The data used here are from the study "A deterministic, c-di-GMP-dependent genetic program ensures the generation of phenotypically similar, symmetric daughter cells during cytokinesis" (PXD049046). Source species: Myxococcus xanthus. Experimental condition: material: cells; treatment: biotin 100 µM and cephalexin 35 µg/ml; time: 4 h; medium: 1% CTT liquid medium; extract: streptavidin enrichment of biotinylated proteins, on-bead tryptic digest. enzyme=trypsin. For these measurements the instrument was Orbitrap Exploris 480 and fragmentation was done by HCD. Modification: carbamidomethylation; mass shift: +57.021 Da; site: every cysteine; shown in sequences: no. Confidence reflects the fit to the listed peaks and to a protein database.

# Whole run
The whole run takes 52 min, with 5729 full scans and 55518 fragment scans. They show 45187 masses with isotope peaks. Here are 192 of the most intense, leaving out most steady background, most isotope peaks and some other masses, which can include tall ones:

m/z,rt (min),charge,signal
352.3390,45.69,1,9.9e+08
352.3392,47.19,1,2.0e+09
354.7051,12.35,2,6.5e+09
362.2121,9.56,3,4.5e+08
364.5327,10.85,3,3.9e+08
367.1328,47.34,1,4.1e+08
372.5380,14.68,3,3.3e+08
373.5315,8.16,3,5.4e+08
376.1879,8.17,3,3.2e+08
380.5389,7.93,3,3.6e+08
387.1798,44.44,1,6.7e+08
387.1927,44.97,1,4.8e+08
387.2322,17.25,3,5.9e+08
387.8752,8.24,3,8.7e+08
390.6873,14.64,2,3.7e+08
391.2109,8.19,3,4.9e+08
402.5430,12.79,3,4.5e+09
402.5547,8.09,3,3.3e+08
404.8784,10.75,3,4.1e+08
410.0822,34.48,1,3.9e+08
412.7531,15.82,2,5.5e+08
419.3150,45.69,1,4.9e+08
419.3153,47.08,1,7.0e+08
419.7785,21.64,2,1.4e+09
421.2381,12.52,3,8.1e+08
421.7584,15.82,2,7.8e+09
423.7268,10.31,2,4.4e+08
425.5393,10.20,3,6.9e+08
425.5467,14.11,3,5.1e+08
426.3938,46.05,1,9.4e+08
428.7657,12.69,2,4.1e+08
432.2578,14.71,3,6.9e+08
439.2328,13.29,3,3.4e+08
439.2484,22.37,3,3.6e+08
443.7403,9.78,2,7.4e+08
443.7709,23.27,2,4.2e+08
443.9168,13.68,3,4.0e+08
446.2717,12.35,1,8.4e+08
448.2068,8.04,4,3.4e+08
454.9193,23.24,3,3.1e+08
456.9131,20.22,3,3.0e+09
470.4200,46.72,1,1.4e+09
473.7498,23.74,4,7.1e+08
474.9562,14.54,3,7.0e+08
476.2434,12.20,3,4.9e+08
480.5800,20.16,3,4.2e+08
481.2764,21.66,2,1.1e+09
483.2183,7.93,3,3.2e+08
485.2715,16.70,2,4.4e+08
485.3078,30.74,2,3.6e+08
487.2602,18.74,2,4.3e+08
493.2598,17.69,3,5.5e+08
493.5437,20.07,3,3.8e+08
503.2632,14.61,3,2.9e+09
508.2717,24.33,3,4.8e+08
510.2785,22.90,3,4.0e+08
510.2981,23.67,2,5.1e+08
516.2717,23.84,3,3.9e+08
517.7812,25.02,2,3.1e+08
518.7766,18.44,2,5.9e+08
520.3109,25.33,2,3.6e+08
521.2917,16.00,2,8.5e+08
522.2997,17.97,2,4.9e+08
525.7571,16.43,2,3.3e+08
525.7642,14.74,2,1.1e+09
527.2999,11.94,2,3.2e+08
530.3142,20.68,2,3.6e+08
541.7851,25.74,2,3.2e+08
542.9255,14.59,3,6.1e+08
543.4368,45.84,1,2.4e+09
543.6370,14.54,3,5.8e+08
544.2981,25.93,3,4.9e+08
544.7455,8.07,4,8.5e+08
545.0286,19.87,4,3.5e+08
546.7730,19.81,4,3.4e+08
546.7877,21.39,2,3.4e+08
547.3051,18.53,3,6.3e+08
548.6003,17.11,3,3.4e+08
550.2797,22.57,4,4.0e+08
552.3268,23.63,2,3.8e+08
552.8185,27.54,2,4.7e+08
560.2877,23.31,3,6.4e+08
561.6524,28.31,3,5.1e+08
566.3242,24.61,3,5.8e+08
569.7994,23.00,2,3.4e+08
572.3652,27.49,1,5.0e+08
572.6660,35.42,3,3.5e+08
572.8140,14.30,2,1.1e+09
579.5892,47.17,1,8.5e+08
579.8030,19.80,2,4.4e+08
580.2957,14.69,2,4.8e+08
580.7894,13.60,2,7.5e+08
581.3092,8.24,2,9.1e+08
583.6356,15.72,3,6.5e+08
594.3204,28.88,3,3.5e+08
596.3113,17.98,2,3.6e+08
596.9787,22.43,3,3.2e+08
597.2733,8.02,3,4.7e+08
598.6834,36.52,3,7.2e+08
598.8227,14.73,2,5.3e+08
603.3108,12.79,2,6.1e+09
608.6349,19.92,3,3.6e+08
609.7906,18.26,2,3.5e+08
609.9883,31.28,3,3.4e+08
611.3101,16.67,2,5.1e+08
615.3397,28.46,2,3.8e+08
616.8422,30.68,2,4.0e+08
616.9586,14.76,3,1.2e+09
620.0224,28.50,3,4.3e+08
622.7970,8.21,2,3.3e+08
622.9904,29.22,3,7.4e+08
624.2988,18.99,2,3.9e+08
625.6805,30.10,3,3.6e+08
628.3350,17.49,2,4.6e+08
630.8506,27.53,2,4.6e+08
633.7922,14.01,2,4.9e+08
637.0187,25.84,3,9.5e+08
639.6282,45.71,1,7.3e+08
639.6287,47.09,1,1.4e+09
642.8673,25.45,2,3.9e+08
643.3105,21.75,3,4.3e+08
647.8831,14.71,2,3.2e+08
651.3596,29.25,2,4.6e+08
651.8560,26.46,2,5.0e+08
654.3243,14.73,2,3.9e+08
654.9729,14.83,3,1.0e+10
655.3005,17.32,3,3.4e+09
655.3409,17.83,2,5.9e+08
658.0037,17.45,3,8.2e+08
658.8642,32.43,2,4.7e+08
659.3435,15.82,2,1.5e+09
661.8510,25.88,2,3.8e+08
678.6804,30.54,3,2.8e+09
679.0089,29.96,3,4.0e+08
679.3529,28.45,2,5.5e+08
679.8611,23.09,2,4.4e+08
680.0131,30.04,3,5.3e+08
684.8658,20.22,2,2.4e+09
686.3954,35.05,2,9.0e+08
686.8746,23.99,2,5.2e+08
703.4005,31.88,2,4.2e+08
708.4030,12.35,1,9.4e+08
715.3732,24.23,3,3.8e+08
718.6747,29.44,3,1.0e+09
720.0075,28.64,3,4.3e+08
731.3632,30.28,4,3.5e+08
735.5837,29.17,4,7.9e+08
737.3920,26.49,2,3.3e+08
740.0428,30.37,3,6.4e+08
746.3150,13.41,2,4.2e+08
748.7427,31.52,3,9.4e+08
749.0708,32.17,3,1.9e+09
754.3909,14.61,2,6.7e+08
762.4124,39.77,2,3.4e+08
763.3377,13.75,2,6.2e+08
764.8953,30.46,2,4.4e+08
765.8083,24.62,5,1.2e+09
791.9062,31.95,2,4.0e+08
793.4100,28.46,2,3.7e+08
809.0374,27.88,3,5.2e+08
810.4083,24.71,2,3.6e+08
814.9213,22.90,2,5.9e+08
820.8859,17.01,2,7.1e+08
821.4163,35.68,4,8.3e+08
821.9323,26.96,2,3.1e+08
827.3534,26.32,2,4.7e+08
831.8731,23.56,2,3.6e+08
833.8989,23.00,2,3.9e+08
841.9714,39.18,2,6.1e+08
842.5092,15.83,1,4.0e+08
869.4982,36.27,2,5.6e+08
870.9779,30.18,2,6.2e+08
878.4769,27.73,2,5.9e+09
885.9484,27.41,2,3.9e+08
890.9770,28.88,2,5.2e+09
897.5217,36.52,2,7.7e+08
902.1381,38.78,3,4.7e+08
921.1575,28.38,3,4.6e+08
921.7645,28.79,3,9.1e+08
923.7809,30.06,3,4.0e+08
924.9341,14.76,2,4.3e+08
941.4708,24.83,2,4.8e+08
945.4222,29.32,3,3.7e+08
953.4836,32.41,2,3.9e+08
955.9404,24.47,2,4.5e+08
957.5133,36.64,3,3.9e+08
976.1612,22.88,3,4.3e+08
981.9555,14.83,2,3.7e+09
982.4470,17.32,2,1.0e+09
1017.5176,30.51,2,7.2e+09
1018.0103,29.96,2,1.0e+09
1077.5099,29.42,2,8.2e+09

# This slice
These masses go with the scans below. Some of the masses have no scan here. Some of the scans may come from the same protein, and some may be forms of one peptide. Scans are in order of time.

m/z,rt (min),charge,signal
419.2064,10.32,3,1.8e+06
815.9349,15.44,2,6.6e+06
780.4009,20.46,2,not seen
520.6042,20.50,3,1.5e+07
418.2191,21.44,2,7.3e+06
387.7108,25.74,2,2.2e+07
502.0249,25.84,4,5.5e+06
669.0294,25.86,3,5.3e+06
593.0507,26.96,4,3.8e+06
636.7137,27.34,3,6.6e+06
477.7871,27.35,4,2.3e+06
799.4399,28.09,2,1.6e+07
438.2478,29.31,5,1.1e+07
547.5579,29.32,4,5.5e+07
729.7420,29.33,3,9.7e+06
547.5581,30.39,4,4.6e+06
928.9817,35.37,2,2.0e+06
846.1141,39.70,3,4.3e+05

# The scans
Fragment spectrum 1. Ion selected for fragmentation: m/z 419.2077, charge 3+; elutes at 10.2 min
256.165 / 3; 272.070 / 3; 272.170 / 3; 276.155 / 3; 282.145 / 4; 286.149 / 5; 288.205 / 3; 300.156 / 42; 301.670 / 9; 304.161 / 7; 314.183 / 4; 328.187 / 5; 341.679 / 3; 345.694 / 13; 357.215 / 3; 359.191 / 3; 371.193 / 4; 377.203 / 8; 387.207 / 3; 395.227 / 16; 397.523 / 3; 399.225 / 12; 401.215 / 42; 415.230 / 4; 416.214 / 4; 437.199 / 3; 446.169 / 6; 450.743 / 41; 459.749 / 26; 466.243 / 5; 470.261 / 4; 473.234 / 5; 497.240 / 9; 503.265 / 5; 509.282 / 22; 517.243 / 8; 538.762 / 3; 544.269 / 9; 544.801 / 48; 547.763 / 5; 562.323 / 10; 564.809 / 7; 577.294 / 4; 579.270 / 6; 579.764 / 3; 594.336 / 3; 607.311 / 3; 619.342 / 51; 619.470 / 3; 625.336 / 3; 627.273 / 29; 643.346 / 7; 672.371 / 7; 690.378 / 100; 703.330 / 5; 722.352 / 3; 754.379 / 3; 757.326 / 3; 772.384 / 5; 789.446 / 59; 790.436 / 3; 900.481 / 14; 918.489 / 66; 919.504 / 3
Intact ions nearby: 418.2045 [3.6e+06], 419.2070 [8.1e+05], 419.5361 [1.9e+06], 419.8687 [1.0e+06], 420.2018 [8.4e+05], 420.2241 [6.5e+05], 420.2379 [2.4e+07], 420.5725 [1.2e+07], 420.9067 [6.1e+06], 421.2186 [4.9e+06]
Ion assignments: none made
ID: unassigned

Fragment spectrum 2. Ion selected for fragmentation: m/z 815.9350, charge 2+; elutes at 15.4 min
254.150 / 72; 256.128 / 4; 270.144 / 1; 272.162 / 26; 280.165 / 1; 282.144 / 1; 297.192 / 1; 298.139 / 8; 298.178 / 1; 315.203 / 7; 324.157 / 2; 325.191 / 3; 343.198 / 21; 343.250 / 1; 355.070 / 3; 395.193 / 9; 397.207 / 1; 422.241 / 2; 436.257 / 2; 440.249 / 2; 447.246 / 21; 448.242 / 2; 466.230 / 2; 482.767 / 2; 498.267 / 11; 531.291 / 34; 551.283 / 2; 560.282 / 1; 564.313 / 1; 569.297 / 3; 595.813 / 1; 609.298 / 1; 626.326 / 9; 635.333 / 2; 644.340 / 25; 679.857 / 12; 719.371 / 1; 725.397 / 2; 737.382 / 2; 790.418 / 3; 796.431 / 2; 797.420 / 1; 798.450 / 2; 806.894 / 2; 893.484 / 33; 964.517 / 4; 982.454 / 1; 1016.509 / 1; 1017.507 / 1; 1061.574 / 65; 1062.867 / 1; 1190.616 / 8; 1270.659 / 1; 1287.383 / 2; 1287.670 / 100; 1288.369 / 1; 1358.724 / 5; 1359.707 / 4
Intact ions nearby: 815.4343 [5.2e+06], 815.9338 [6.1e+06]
Ion assignments: y4 at 498.267; y5 at 626.326; y6 at 725.397; y7 at 796.431; y8 at 893.484; y8^2 at 447.246; y9 at 964.517; y9^2 at 482.767; y10 at 1061.574; y10^2 at 531.291; y11 at 1190.616; y11^2 at 595.813; y12 at 1287.670; y12^2 at 644.340; y13^2 at 679.857; b3 at 272.162; b4 at 343.198; b5 at 440.249; b6 at 569.297; b8 at 737.382; y5-17 at 609.298; y12-18^2 at 635.333; b3-18 at 254.150; b4-18 at 325.191; b5-18 at 422.241; b6-18 at 551.283; b8-18 at 719.371; a4 at 315.203; APE internal at 298.139; PEP internal at 324.157; APEP internal at 395.193; VAPE internal at 397.207; PAPAV internal at 436.257; PAPAVQ internal at 564.313
ID: ATVAPEPAPAVQPEPR via the M+1 peak (prob. 90%)

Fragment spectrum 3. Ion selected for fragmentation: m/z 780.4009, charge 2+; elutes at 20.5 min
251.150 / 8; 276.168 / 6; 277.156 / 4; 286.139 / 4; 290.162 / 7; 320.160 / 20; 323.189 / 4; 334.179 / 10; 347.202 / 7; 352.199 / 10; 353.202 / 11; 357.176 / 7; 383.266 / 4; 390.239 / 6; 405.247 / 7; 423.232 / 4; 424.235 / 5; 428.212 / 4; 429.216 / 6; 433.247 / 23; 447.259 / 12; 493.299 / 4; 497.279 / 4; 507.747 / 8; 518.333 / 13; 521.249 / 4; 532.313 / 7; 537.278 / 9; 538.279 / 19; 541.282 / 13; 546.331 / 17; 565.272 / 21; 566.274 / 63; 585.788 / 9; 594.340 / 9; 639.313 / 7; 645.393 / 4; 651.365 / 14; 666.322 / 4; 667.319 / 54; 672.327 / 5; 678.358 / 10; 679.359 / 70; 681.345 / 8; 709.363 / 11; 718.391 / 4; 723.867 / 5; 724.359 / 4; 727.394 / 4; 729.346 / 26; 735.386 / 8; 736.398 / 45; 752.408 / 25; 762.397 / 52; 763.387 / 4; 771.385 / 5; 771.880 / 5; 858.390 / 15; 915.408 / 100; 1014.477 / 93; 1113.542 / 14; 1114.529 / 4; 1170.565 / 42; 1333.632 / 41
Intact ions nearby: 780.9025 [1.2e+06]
Ion assignments: y2 at 276.168; y3 at 347.202; y5 at 541.282; y6 at 672.327; y7 at 729.346; y8 at 858.390; y9 at 915.408; y10 at 1014.477; y10^2 at 507.747; y11 at 1113.542; y12 at 1170.565; y12^2 at 585.788; y13 at 1333.632; y13^2 at 667.319; y14^2 at 723.867; b3 at 390.239; b4 at 447.259; b5 at 546.331; b6 at 645.393; a5 at 518.333; parent-18^2 at 771.385; parent-17^2 at 771.880; LY internal at 277.156; VGE internal at 286.139; YGV internal at 320.160; LYGV internal at 433.247
ID: ILYGVVGEGMGHATR (prob. 99%)

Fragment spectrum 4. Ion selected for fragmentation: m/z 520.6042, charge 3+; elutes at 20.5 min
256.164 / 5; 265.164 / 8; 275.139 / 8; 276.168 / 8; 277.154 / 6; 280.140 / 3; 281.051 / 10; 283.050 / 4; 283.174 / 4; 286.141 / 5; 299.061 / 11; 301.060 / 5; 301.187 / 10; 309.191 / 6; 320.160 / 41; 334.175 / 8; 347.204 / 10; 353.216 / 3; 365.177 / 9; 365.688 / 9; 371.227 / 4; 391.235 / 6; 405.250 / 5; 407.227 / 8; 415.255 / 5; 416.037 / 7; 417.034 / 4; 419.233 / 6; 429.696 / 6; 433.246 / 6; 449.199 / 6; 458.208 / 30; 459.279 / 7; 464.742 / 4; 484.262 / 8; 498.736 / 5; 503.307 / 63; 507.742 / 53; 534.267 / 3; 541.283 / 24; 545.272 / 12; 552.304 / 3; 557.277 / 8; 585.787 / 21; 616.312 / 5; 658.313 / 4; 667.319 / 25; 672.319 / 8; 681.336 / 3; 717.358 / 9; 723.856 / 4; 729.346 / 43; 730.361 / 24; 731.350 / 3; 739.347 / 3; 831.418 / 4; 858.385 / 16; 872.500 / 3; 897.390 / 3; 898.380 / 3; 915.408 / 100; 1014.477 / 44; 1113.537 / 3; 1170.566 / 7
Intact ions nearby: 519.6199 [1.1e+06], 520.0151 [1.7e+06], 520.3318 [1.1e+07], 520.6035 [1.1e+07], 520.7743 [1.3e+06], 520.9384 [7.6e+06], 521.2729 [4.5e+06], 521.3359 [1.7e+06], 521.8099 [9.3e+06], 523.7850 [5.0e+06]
The same neutral mass as scan 3, in a different charge state and at about the same time. Recurring here: scan 3's y9, y10, y10^2, y11, y12, y12^2, y13^2 and y14^2.
Ion assignments: y2 at 276.168; y3 at 347.204; y4 at 484.262; y5 at 541.283; y6 at 672.319; y7 at 729.346; y7^2 at 365.177; y8 at 858.385; y8^2 at 429.696; y9 at 915.408; y9^2 at 458.208; y10 at 1014.477; y10^2 at 507.742; y11 at 1113.537; y11^2 at 557.277; y12 at 1170.566; y12^2 at 585.787; y13^2 at 667.319; y14^2 at 723.856; y9-18 at 897.390; y9-17 at 898.380; y9-18^2 at 449.199; y10-18^2 at 498.736; y13-18^2 at 658.313; GVV internal at 256.164; LY internal at 277.154; VGE internal at 286.141; YGV internal at 320.160; LYG internal at 334.175; LYGV internal at 433.246
ID: ILYGVVGEGMGHATR (prob. 99%)

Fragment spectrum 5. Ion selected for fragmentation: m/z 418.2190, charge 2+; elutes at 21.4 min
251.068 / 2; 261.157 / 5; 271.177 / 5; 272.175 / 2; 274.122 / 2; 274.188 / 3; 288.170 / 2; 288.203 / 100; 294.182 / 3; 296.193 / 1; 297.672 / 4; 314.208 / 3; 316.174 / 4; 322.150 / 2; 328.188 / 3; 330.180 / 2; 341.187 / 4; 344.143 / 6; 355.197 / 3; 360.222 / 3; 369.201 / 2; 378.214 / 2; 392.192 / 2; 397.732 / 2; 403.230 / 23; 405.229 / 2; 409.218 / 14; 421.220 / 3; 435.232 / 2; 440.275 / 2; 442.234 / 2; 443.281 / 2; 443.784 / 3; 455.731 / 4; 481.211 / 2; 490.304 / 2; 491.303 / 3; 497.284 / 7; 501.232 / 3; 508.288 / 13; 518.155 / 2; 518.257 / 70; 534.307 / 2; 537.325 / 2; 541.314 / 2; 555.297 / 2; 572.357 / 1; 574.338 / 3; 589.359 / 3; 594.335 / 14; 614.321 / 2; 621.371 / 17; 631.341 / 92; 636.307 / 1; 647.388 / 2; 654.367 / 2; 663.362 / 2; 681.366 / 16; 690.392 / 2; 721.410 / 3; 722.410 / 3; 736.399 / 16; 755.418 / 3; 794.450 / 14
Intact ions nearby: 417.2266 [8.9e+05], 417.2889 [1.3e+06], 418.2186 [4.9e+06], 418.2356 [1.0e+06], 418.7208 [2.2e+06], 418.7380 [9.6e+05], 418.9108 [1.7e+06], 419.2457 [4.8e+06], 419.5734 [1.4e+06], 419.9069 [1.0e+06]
Ion assignments: y2 at 288.203; y3 at 403.230; y4 at 518.257; y5 at 631.341; y5^2 at 316.174; y2-17 at 271.177; y4-17 at 501.232; y5-17 at 614.321; parent-18^2 at 409.218; IDD internal at 344.143
ID: GFIDDLR (prob. 90%)
Likely also present: FTVLISPHVNK (3+, m/z 418.91): y2 at 261.157; y3 at 360.222; y4 at 497.284; y5 at 594.335; y6 at 681.366; y7 at 794.450

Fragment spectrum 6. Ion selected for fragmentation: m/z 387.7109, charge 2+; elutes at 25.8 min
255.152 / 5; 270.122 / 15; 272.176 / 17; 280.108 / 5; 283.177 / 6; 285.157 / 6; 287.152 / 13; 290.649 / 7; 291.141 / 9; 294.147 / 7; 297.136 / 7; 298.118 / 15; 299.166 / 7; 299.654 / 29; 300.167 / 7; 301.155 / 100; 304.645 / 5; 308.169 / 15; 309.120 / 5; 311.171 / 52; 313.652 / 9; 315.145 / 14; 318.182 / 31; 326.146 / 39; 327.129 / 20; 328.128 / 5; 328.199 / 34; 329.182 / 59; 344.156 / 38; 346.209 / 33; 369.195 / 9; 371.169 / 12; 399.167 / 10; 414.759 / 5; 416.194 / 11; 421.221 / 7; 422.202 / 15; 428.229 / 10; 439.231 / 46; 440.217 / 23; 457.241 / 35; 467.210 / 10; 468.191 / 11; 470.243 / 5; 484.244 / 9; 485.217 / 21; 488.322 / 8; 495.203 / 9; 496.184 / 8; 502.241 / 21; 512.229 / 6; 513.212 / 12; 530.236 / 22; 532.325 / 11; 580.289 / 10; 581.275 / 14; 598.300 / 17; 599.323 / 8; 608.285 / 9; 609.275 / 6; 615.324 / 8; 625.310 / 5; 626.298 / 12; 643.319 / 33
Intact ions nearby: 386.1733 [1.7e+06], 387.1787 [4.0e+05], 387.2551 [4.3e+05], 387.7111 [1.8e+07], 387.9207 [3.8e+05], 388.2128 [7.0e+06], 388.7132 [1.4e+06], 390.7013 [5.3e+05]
Ion assignments: none made
ID: not identified

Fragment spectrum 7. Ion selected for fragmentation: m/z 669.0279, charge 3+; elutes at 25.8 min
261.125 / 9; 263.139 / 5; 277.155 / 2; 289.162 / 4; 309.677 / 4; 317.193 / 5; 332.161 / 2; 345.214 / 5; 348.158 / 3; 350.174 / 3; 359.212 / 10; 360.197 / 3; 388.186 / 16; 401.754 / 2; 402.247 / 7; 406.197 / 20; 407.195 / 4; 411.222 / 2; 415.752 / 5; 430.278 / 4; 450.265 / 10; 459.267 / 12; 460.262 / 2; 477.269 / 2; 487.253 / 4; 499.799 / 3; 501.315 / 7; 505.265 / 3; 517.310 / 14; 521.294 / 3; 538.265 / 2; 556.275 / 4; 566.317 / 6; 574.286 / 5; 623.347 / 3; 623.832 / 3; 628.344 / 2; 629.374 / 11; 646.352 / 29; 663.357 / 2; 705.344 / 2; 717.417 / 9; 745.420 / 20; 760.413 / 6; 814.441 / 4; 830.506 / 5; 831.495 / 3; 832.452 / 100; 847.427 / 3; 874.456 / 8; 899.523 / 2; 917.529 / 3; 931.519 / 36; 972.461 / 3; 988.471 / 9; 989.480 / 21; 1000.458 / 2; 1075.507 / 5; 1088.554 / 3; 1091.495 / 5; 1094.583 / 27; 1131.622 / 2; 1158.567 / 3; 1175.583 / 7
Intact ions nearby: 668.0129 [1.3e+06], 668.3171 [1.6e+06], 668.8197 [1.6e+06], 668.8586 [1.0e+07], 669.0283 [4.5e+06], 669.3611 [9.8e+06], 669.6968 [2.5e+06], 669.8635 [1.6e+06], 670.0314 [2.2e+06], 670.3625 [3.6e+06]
Ion assignments: y2 at 289.162; y3 at 402.247; y4 at 501.315; y5 at 629.374; y6 at 760.413; y7 at 874.456; y8 at 989.480; y9 at 1088.554; y10 at 1175.583; b4 at 521.294; b5^2 at 309.677; b6 at 717.417; b6^2 at 359.212; b7 at 830.506; b7^2 at 415.752; b8 at 917.529; b8^2 at 459.267; b10 at 1131.622; b10^2 at 566.317; y8-17 at 972.461; y10-17 at 1158.567; b8-18 at 899.523; b8-18^2 at 450.265; b9-18^2 at 499.799; parent-17^3 at 663.357
ID: NHRLPVISVDNMQVINR (prob. 99%)
Likely also present: ELYVSVESLAAR (2+, m/z 668.86): y3 at 317.193; b3 at 406.197; y4 at 430.278; b4 at 505.265; y5 at 517.310; y6 at 646.352; y7 at 745.420; y8 at 832.452; y9 at 931.519; y10 at 1094.583

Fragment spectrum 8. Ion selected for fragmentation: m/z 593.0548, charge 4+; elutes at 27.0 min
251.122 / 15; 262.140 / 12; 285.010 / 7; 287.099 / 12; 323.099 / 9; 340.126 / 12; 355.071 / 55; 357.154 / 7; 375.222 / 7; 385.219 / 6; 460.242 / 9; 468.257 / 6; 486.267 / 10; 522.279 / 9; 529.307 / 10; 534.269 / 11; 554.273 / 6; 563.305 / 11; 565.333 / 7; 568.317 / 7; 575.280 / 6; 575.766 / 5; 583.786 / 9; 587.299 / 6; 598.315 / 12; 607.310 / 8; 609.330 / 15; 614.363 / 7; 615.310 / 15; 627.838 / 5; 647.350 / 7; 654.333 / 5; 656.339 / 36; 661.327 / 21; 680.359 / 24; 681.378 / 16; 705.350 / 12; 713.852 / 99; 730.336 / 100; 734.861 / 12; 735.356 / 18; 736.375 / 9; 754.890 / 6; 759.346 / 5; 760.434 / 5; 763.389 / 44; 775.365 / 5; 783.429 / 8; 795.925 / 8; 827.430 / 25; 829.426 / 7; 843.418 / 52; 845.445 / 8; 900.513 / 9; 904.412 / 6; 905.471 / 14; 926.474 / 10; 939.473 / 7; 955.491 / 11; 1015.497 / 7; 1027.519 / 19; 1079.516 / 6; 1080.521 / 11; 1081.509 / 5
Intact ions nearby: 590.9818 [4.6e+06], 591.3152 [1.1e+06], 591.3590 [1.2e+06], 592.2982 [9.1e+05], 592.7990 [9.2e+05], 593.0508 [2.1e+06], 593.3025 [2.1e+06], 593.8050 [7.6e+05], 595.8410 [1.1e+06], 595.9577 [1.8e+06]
Ion assignments: y5 at 607.310; y7 at 926.474; y8 at 1027.519; y11^2 at 656.339; y12^2 at 713.852; y13^2 at 763.389; b3 at 385.219; b4 at 486.267; b5 at 615.310; b6 at 730.336; b7 at 843.418; b4-18 at 468.257; DGN internal at 287.099
ID: RDITEDLVDGNLTYRPFSEK via the M+1 peak (prob. 90%)

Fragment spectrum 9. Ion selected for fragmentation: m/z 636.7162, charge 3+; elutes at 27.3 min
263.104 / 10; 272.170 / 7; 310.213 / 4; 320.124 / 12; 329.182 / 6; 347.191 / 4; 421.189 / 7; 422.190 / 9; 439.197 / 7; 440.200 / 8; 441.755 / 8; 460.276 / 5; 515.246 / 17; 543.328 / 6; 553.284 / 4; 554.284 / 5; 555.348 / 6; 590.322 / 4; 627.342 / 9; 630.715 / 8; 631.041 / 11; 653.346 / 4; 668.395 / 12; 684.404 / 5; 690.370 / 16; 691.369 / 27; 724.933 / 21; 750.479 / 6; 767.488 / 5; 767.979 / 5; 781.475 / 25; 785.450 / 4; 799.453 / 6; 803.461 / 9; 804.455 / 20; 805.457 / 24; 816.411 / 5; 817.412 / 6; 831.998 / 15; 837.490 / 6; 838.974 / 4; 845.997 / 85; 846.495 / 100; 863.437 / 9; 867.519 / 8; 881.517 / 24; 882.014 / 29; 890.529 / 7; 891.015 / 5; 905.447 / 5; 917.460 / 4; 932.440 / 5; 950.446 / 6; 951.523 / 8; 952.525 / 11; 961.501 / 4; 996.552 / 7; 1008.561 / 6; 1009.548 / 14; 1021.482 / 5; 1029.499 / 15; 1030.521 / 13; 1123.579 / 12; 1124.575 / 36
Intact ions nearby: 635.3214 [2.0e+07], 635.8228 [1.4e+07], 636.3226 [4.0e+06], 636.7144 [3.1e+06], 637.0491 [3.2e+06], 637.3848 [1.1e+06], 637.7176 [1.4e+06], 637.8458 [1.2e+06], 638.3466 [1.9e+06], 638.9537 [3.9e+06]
Ion assignments: y3 at 347.191; y4 at 460.276; y7 at 799.453; b5 at 543.328; b5^2 at 272.170; b10^2 at 555.348; b12^2 at 668.395; b13^2 at 724.933; b14^2 at 781.475; b15^2 at 845.997; b16^2 at 881.517; y3-18 at 329.182; y6-18 at 684.404; y16-18^2 at 867.519; b15-17^2 at 837.490; parent-18^3 at 630.715; parent-17^3 at 631.041; PEILEA internal at 653.346; b15^2 isotope at 846.495; b16^2 isotope at 882.014
ID: RTTLAPSILRPEILEAK (prob. 90%)
Likely also present: LPVIVEVYGGPTTTVVHK (3+, m/z 637.03): b3 at 310.213; b7 at 750.479; y7 at 785.450; y10 at 996.552

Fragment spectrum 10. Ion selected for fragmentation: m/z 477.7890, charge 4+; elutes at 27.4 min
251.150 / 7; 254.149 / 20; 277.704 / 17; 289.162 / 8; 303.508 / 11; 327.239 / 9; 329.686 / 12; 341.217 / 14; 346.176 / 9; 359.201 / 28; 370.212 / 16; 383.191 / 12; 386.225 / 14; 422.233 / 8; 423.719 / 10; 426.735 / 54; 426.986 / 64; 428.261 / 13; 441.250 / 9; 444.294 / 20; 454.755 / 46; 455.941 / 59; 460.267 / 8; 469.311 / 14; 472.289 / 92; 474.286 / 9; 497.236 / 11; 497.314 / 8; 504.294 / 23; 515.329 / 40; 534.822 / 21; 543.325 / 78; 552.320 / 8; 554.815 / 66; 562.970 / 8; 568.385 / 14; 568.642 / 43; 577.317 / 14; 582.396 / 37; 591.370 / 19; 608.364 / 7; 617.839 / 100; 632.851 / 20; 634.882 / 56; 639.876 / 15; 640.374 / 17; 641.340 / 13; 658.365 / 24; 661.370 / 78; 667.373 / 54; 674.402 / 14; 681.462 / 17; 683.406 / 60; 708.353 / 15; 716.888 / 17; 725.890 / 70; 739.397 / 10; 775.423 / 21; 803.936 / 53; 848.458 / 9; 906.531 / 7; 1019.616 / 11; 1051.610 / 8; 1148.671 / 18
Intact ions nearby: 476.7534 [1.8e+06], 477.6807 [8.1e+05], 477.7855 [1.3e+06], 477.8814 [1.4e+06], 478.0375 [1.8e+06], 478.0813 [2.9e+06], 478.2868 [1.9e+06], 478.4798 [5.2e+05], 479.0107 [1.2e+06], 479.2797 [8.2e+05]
Ion assignments: y9^2 at 534.822; y10^2 at 591.370; y11^2 at 634.882; y12^2 at 683.406; y12^3 at 455.941; b3 at 359.201; b4 at 472.289; b5 at 543.325; b6 at 640.374; y9-17 at 1051.610; y12-18^2 at 674.402; a4 at 444.294; a5 at 515.329
ID: RTTLAPSILRPEILEAK (prob. 90%)
Likely also present: LKNLLVPGVEGGVTVHIPTRER (5+, m/z 477.68): b4 at 469.311; b5 at 582.396; y5 at 658.365; b6 at 681.462

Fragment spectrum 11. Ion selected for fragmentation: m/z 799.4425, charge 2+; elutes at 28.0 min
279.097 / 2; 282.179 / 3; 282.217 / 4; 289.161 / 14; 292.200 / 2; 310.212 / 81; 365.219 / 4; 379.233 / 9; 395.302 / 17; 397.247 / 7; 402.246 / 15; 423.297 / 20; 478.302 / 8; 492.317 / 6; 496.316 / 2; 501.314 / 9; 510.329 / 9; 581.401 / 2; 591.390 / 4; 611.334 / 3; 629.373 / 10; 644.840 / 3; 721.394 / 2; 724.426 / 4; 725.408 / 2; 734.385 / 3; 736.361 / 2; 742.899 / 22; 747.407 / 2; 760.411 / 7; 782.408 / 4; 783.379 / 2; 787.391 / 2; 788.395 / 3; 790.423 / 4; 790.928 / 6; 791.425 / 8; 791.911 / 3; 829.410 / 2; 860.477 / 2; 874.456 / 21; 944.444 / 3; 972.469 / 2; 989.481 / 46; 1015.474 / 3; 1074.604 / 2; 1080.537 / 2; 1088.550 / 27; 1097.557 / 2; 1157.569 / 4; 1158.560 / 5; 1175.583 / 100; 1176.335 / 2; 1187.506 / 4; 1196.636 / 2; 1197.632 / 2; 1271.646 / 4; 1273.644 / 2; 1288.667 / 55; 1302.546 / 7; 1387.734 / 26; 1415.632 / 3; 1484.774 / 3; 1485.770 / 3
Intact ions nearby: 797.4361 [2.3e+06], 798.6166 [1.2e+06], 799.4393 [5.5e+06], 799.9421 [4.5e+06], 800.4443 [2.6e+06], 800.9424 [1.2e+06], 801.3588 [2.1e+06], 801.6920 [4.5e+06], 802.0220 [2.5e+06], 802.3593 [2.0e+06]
Against scan 7, the neutral mass is about 407.19 Da lighter. The peaks in common include that scan's y3, y4, y5, y6, y7, y8, y9 and y10. Shifted by that mass: scan 7's b8 to 510.329 (b5 here), b10 to 724.426 (b7 here).
Ion assignments: y2 at 289.161; y3 at 402.246; y4 at 501.314; y5 at 629.373; y6 at 760.411; y7 at 874.456; y8 at 989.481; y9 at 1088.550; y10 at 1175.583; y11 at 1288.667; y11^2 at 644.840; y12 at 1387.734; y13^2 at 742.899; b3 at 310.212; b4 at 423.297; b5 at 510.329; b7 at 724.426; b10 at 1097.557; b11 at 1196.636; y10-18 at 1157.569; y10-17 at 1158.560; y11-17 at 1271.646; y13-17^2 at 734.385; b3-18 at 292.200; b5-18 at 492.317; b6-18 at 591.390; b10-17 at 1080.537; a3 at 282.217; a4 at 395.302; parent-17^2 at 790.928; PVIS internal at 397.247; PVISV internal at 496.316; parent-17^2 isotope at 791.425; b11 isotope at 1197.632
ID: LPVISVDNMQVINR (prob. 99%)

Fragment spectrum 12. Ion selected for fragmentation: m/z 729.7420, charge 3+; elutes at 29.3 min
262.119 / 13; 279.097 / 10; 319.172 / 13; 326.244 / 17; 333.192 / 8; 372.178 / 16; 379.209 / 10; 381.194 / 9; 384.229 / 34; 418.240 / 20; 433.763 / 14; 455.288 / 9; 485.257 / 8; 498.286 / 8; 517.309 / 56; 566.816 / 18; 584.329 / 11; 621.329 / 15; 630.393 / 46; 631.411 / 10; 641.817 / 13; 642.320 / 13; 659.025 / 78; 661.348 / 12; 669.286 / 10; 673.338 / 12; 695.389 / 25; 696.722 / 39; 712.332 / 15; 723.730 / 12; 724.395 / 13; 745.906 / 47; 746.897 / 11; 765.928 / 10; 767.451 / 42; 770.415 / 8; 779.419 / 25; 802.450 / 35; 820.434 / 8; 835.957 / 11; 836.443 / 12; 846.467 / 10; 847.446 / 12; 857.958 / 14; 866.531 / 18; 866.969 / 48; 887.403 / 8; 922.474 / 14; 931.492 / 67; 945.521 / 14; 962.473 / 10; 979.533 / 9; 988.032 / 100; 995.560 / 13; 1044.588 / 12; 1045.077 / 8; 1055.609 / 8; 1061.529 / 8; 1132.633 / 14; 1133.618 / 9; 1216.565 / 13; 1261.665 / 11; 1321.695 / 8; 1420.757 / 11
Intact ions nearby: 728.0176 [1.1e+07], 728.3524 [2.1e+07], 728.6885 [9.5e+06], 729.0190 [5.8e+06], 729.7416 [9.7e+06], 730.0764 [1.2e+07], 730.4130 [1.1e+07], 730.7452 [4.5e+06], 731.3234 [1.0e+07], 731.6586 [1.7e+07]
Ion assignments: y3 at 319.172; y4 at 418.240; y5 at 517.309; y6 at 630.393; y7 at 767.451; y7^2 at 384.229; y8 at 866.531; y8^2 at 433.763; y9 at 995.560; y9^2 at 498.286; y10 at 1132.633; y10^2 at 566.816; y11 at 1261.665; y12^2 at 695.389; y13^2 at 745.906; y14^2 at 802.450; y15^2 at 866.969; y16^2 at 931.492; y16^3 at 621.329; y17^2 at 988.032; y17^3 at 659.025; y18^2 at 1044.588; y18^3 at 696.722; b3 at 326.244; b4 at 455.288; b5 at 584.329; b9 at 1055.609; b11 at 1321.695; b11^2 at 661.348; b12 at 1420.757; b13^2 at 779.419; b14^2 at 835.957; y15-18^2 at 857.958; y16-18^2 at 922.474; y17-17^2 at 979.533; b13-18^2 at 770.415; parent-18^3 at 723.730; LEE internal at 372.178; LLEE internal at 485.257
ID: VLLEELTKEHEVHIVVSGR (prob. 99%)

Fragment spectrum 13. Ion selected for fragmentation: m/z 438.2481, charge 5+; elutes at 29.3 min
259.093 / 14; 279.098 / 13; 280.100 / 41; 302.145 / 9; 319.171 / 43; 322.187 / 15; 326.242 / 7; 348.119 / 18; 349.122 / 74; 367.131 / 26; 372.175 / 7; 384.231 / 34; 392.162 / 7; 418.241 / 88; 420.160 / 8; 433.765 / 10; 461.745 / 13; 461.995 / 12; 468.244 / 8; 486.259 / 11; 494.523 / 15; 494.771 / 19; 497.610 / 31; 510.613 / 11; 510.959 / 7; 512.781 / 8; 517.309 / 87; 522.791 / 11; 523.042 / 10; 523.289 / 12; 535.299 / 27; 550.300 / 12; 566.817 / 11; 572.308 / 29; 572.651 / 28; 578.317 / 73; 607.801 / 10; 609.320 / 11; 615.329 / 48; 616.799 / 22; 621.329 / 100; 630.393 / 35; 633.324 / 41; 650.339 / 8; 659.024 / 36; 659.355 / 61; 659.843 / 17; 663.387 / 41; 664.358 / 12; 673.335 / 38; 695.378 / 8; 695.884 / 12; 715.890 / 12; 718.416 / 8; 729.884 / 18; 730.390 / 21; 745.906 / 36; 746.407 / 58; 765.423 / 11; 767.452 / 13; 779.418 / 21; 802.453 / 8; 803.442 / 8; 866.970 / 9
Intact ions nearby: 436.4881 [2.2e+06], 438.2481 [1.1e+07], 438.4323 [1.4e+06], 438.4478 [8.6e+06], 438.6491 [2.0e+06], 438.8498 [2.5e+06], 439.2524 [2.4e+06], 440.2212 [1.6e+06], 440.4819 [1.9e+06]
Same neutral mass as scan 12, in a different charge state and at about the same time. Recurring here: scan 12's y8^2, y10^2, y12^2, y13^2, y14^2, y15^2, y16^3 and y17^3.
Ion assignments: y3 at 319.171; y4 at 418.241; y5 at 517.309; y6 at 630.393; y7 at 767.452; y7^2 at 384.231; y8^2 at 433.765; y10^2 at 566.817; y12^2 at 695.378; y13^2 at 745.906; y13^3 at 497.610; y14^2 at 802.453; y14^3 at 535.299; y15^2 at 866.970; y15^3 at 578.317; y16^3 at 621.329; y17^3 at 659.024; b3 at 326.242; b13^2 at 779.418; y3-17 at 302.145; EE internal at 259.093; LEE internal at 372.175; y17^3 isotope at 659.355; y12^2 isotope at 695.884; y13^2 isotope at 746.407
ID: VLLEELTKEHEVHIVVSGR (prob. 99%)

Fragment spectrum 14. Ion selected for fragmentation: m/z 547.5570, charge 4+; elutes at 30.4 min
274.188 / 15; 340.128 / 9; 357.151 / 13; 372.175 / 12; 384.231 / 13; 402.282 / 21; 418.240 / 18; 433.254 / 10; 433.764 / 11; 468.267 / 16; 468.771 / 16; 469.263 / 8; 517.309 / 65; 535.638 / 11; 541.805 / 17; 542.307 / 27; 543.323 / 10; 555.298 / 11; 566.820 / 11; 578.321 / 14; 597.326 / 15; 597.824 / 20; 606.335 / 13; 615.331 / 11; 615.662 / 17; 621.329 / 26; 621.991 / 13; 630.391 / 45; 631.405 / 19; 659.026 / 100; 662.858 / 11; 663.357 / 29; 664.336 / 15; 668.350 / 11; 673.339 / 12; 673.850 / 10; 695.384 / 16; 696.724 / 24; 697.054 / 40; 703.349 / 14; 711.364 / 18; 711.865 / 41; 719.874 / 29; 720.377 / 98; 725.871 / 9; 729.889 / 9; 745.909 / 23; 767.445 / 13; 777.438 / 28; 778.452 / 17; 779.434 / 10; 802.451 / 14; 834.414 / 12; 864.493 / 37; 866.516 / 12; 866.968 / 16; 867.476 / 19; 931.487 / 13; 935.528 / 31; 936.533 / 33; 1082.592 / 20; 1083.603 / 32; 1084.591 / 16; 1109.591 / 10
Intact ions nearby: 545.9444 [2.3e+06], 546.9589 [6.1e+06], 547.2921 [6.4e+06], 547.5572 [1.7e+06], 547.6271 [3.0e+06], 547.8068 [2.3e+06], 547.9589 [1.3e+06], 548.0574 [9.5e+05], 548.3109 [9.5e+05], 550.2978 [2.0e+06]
The same neutral mass as scan 13, in a different charge state. Shared peaks include scan 13's y10^2, y12^2, y13^2, y14^2, y15^2, y15^3, y16^3 and y17^3.
Ion assignments: y4 at 418.240; y5 at 517.309; y6 at 630.391; y7 at 767.445; y7^2 at 384.231; y8 at 866.516; y8^2 at 433.764; y10^2 at 566.820; y12^2 at 695.384; y13^2 at 745.909; y14^2 at 802.451; y15^2 at 866.968; y15^3 at 578.321; y16^2 at 931.487; y16^3 at 621.329; y17^3 at 659.026; y18^3 at 696.724; LEE internal at 372.175; y18^3 isotope at 697.054; y15^2 isotope at 867.476
ID: VLLEELTKEHEVHIVVSGR (prob. 99%)

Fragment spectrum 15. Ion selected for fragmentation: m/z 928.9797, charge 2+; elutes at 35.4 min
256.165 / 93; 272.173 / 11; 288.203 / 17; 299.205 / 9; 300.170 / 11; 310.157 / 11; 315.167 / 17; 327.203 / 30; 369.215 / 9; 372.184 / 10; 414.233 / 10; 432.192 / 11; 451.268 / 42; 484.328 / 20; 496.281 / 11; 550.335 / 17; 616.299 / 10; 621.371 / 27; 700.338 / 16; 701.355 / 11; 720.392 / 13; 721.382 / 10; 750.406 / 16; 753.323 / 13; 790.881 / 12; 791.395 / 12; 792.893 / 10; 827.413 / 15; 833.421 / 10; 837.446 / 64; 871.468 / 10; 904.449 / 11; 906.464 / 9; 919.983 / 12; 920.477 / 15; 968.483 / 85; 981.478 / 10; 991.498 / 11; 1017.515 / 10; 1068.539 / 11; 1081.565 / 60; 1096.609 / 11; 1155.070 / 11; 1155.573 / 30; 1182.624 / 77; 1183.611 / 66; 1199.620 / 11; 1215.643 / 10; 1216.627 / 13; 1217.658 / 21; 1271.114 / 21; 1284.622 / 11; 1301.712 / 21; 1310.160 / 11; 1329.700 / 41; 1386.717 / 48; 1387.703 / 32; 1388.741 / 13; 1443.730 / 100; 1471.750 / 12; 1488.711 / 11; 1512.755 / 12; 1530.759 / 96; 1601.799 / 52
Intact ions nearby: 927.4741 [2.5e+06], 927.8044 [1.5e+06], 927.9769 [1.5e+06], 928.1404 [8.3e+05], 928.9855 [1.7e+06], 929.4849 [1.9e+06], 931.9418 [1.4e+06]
Ion assignments: y2 at 288.203; y3 at 451.268; y4 at 550.335; y5 at 621.371; y6 at 750.406; y7 at 837.446; y8 at 968.483; y9 at 1081.565; y10 at 1182.624; y11 at 1329.700; y12 at 1386.717; y13 at 1443.730; y14 at 1530.759; y15 at 1601.799; b3 at 256.165; b4 at 327.203; b5 at 414.233; y14-18 at 1512.755; y15-17^2 at 792.893; b10-18 at 871.468; a4 at 299.205; parent-18^2 at 919.983; parent-17^2 at 920.477; VASG internal at 315.167
ID: GVVASGGFTLMSEAVYLR (prob. 99%)
Likely also present: LGLSGFESQIFYDNLR (2+, m/z 929.97): b8 at 791.395; y9 at 1155.573; y10 at 1284.622; y12 at 1488.711

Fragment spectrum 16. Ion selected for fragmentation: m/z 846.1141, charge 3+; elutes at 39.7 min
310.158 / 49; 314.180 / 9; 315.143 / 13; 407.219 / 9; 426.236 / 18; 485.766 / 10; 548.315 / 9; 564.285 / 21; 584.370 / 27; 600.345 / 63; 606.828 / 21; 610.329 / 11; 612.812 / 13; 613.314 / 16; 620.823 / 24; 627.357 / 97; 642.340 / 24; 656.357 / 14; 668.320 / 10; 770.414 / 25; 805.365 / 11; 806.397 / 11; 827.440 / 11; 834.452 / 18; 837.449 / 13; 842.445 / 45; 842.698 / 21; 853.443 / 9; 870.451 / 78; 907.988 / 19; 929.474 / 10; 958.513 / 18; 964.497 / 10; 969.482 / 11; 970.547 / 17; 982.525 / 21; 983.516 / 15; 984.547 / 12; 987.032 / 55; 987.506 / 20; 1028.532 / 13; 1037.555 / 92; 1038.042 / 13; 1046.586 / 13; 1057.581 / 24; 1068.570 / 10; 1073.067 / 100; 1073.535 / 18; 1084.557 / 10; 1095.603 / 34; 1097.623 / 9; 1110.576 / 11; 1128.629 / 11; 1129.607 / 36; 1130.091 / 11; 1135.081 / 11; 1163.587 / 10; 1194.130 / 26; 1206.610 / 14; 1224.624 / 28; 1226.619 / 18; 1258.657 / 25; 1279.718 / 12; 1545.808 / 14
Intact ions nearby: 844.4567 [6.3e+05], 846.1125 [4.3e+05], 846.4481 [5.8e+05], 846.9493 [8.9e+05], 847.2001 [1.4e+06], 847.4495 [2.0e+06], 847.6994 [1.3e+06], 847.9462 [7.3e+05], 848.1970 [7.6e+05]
Ion assignments: y5 at 627.357; y5^2 at 314.180; y6^2 at 407.219; y8 at 1224.624; y8^2 at 612.812; b2 at 315.143; b7 at 870.451; b8 at 983.516; b9 at 1084.557; b5-18 at 610.329; b14-17^2 at 853.443; a7 at 842.445; y8^2 isotope at 613.314
ID: WQTVLQNLTGAVK[Biotin]GWPQNIR via the M+1 peak (prob. 40%)

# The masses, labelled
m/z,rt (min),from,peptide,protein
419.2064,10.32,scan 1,not assigned,-
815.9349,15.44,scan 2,ATVAPEPAPAVQPEPR via the M+1 peak,-
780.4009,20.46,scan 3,ILYGVVGEGMGHATR,Teichoic acid biosynthesis protein (Q1DCG2)
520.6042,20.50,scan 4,ILYGVVGEGMGHATR,Teichoic acid biosynthesis protein (Q1DCG2)
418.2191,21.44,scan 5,GFIDDLR,Teichoic acid biosynthesis protein (Q1DCG2)
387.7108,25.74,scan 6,not assigned,-
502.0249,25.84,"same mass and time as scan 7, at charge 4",NHRLPVISVDNMQVINR,Teichoic acid biosynthesis protein (Q1DCG2)
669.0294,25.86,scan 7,NHRLPVISVDNMQVINR,Teichoic acid biosynthesis protein (Q1DCG2)
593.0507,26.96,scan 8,RDITEDLVDGNLTYRPFSEK via the M+1 peak,Teichoic acid biosynthesis protein (Q1DCG2)
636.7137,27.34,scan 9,RTTLAPSILRPEILEAK,Teichoic acid biosynthesis protein (Q1DCG2)
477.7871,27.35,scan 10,RTTLAPSILRPEILEAK,Teichoic acid biosynthesis protein (Q1DCG2)
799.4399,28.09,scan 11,LPVISVDNMQVINR,Teichoic acid biosynthesis protein (Q1DCG2)
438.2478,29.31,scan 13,VLLEELTKEHEVHIVVSGR,Teichoic acid biosynthesis protein (Q1DCG2)
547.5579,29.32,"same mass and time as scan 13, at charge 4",VLLEELTKEHEVHIVVSGR,Teichoic acid biosynthesis protein (Q1DCG2)
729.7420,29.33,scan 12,VLLEELTKEHEVHIVVSGR,Teichoic acid biosynthesis protein (Q1DCG2)
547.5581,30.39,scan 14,VLLEELTKEHEVHIVVSGR,Teichoic acid biosynthesis protein (Q1DCG2)
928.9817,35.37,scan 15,GVVASGGFTLMSEAVYLR,Teichoic acid biosynthesis protein (Q1DCG2)
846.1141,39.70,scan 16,WQTVLQNLTGAVK[Biotin]GWPQNIR via the M+1 peak (only a guess),"Teichoic acid biosynthesis protein (Q1DCG2), if the peptide is right"

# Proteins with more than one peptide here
- Scans 3, 4, 5, 7, 8, 9, 10, 11, 12, 13, 14 and 15: 8 peptides of Teichoic acid biosynthesis protein (MXAN_1404, Q1DCG2). These scans cover residues 3-17, 20-38, 115-131, 177-193, 230-256 and 260-277 of its 365 residues. Scan 16 may belong here too.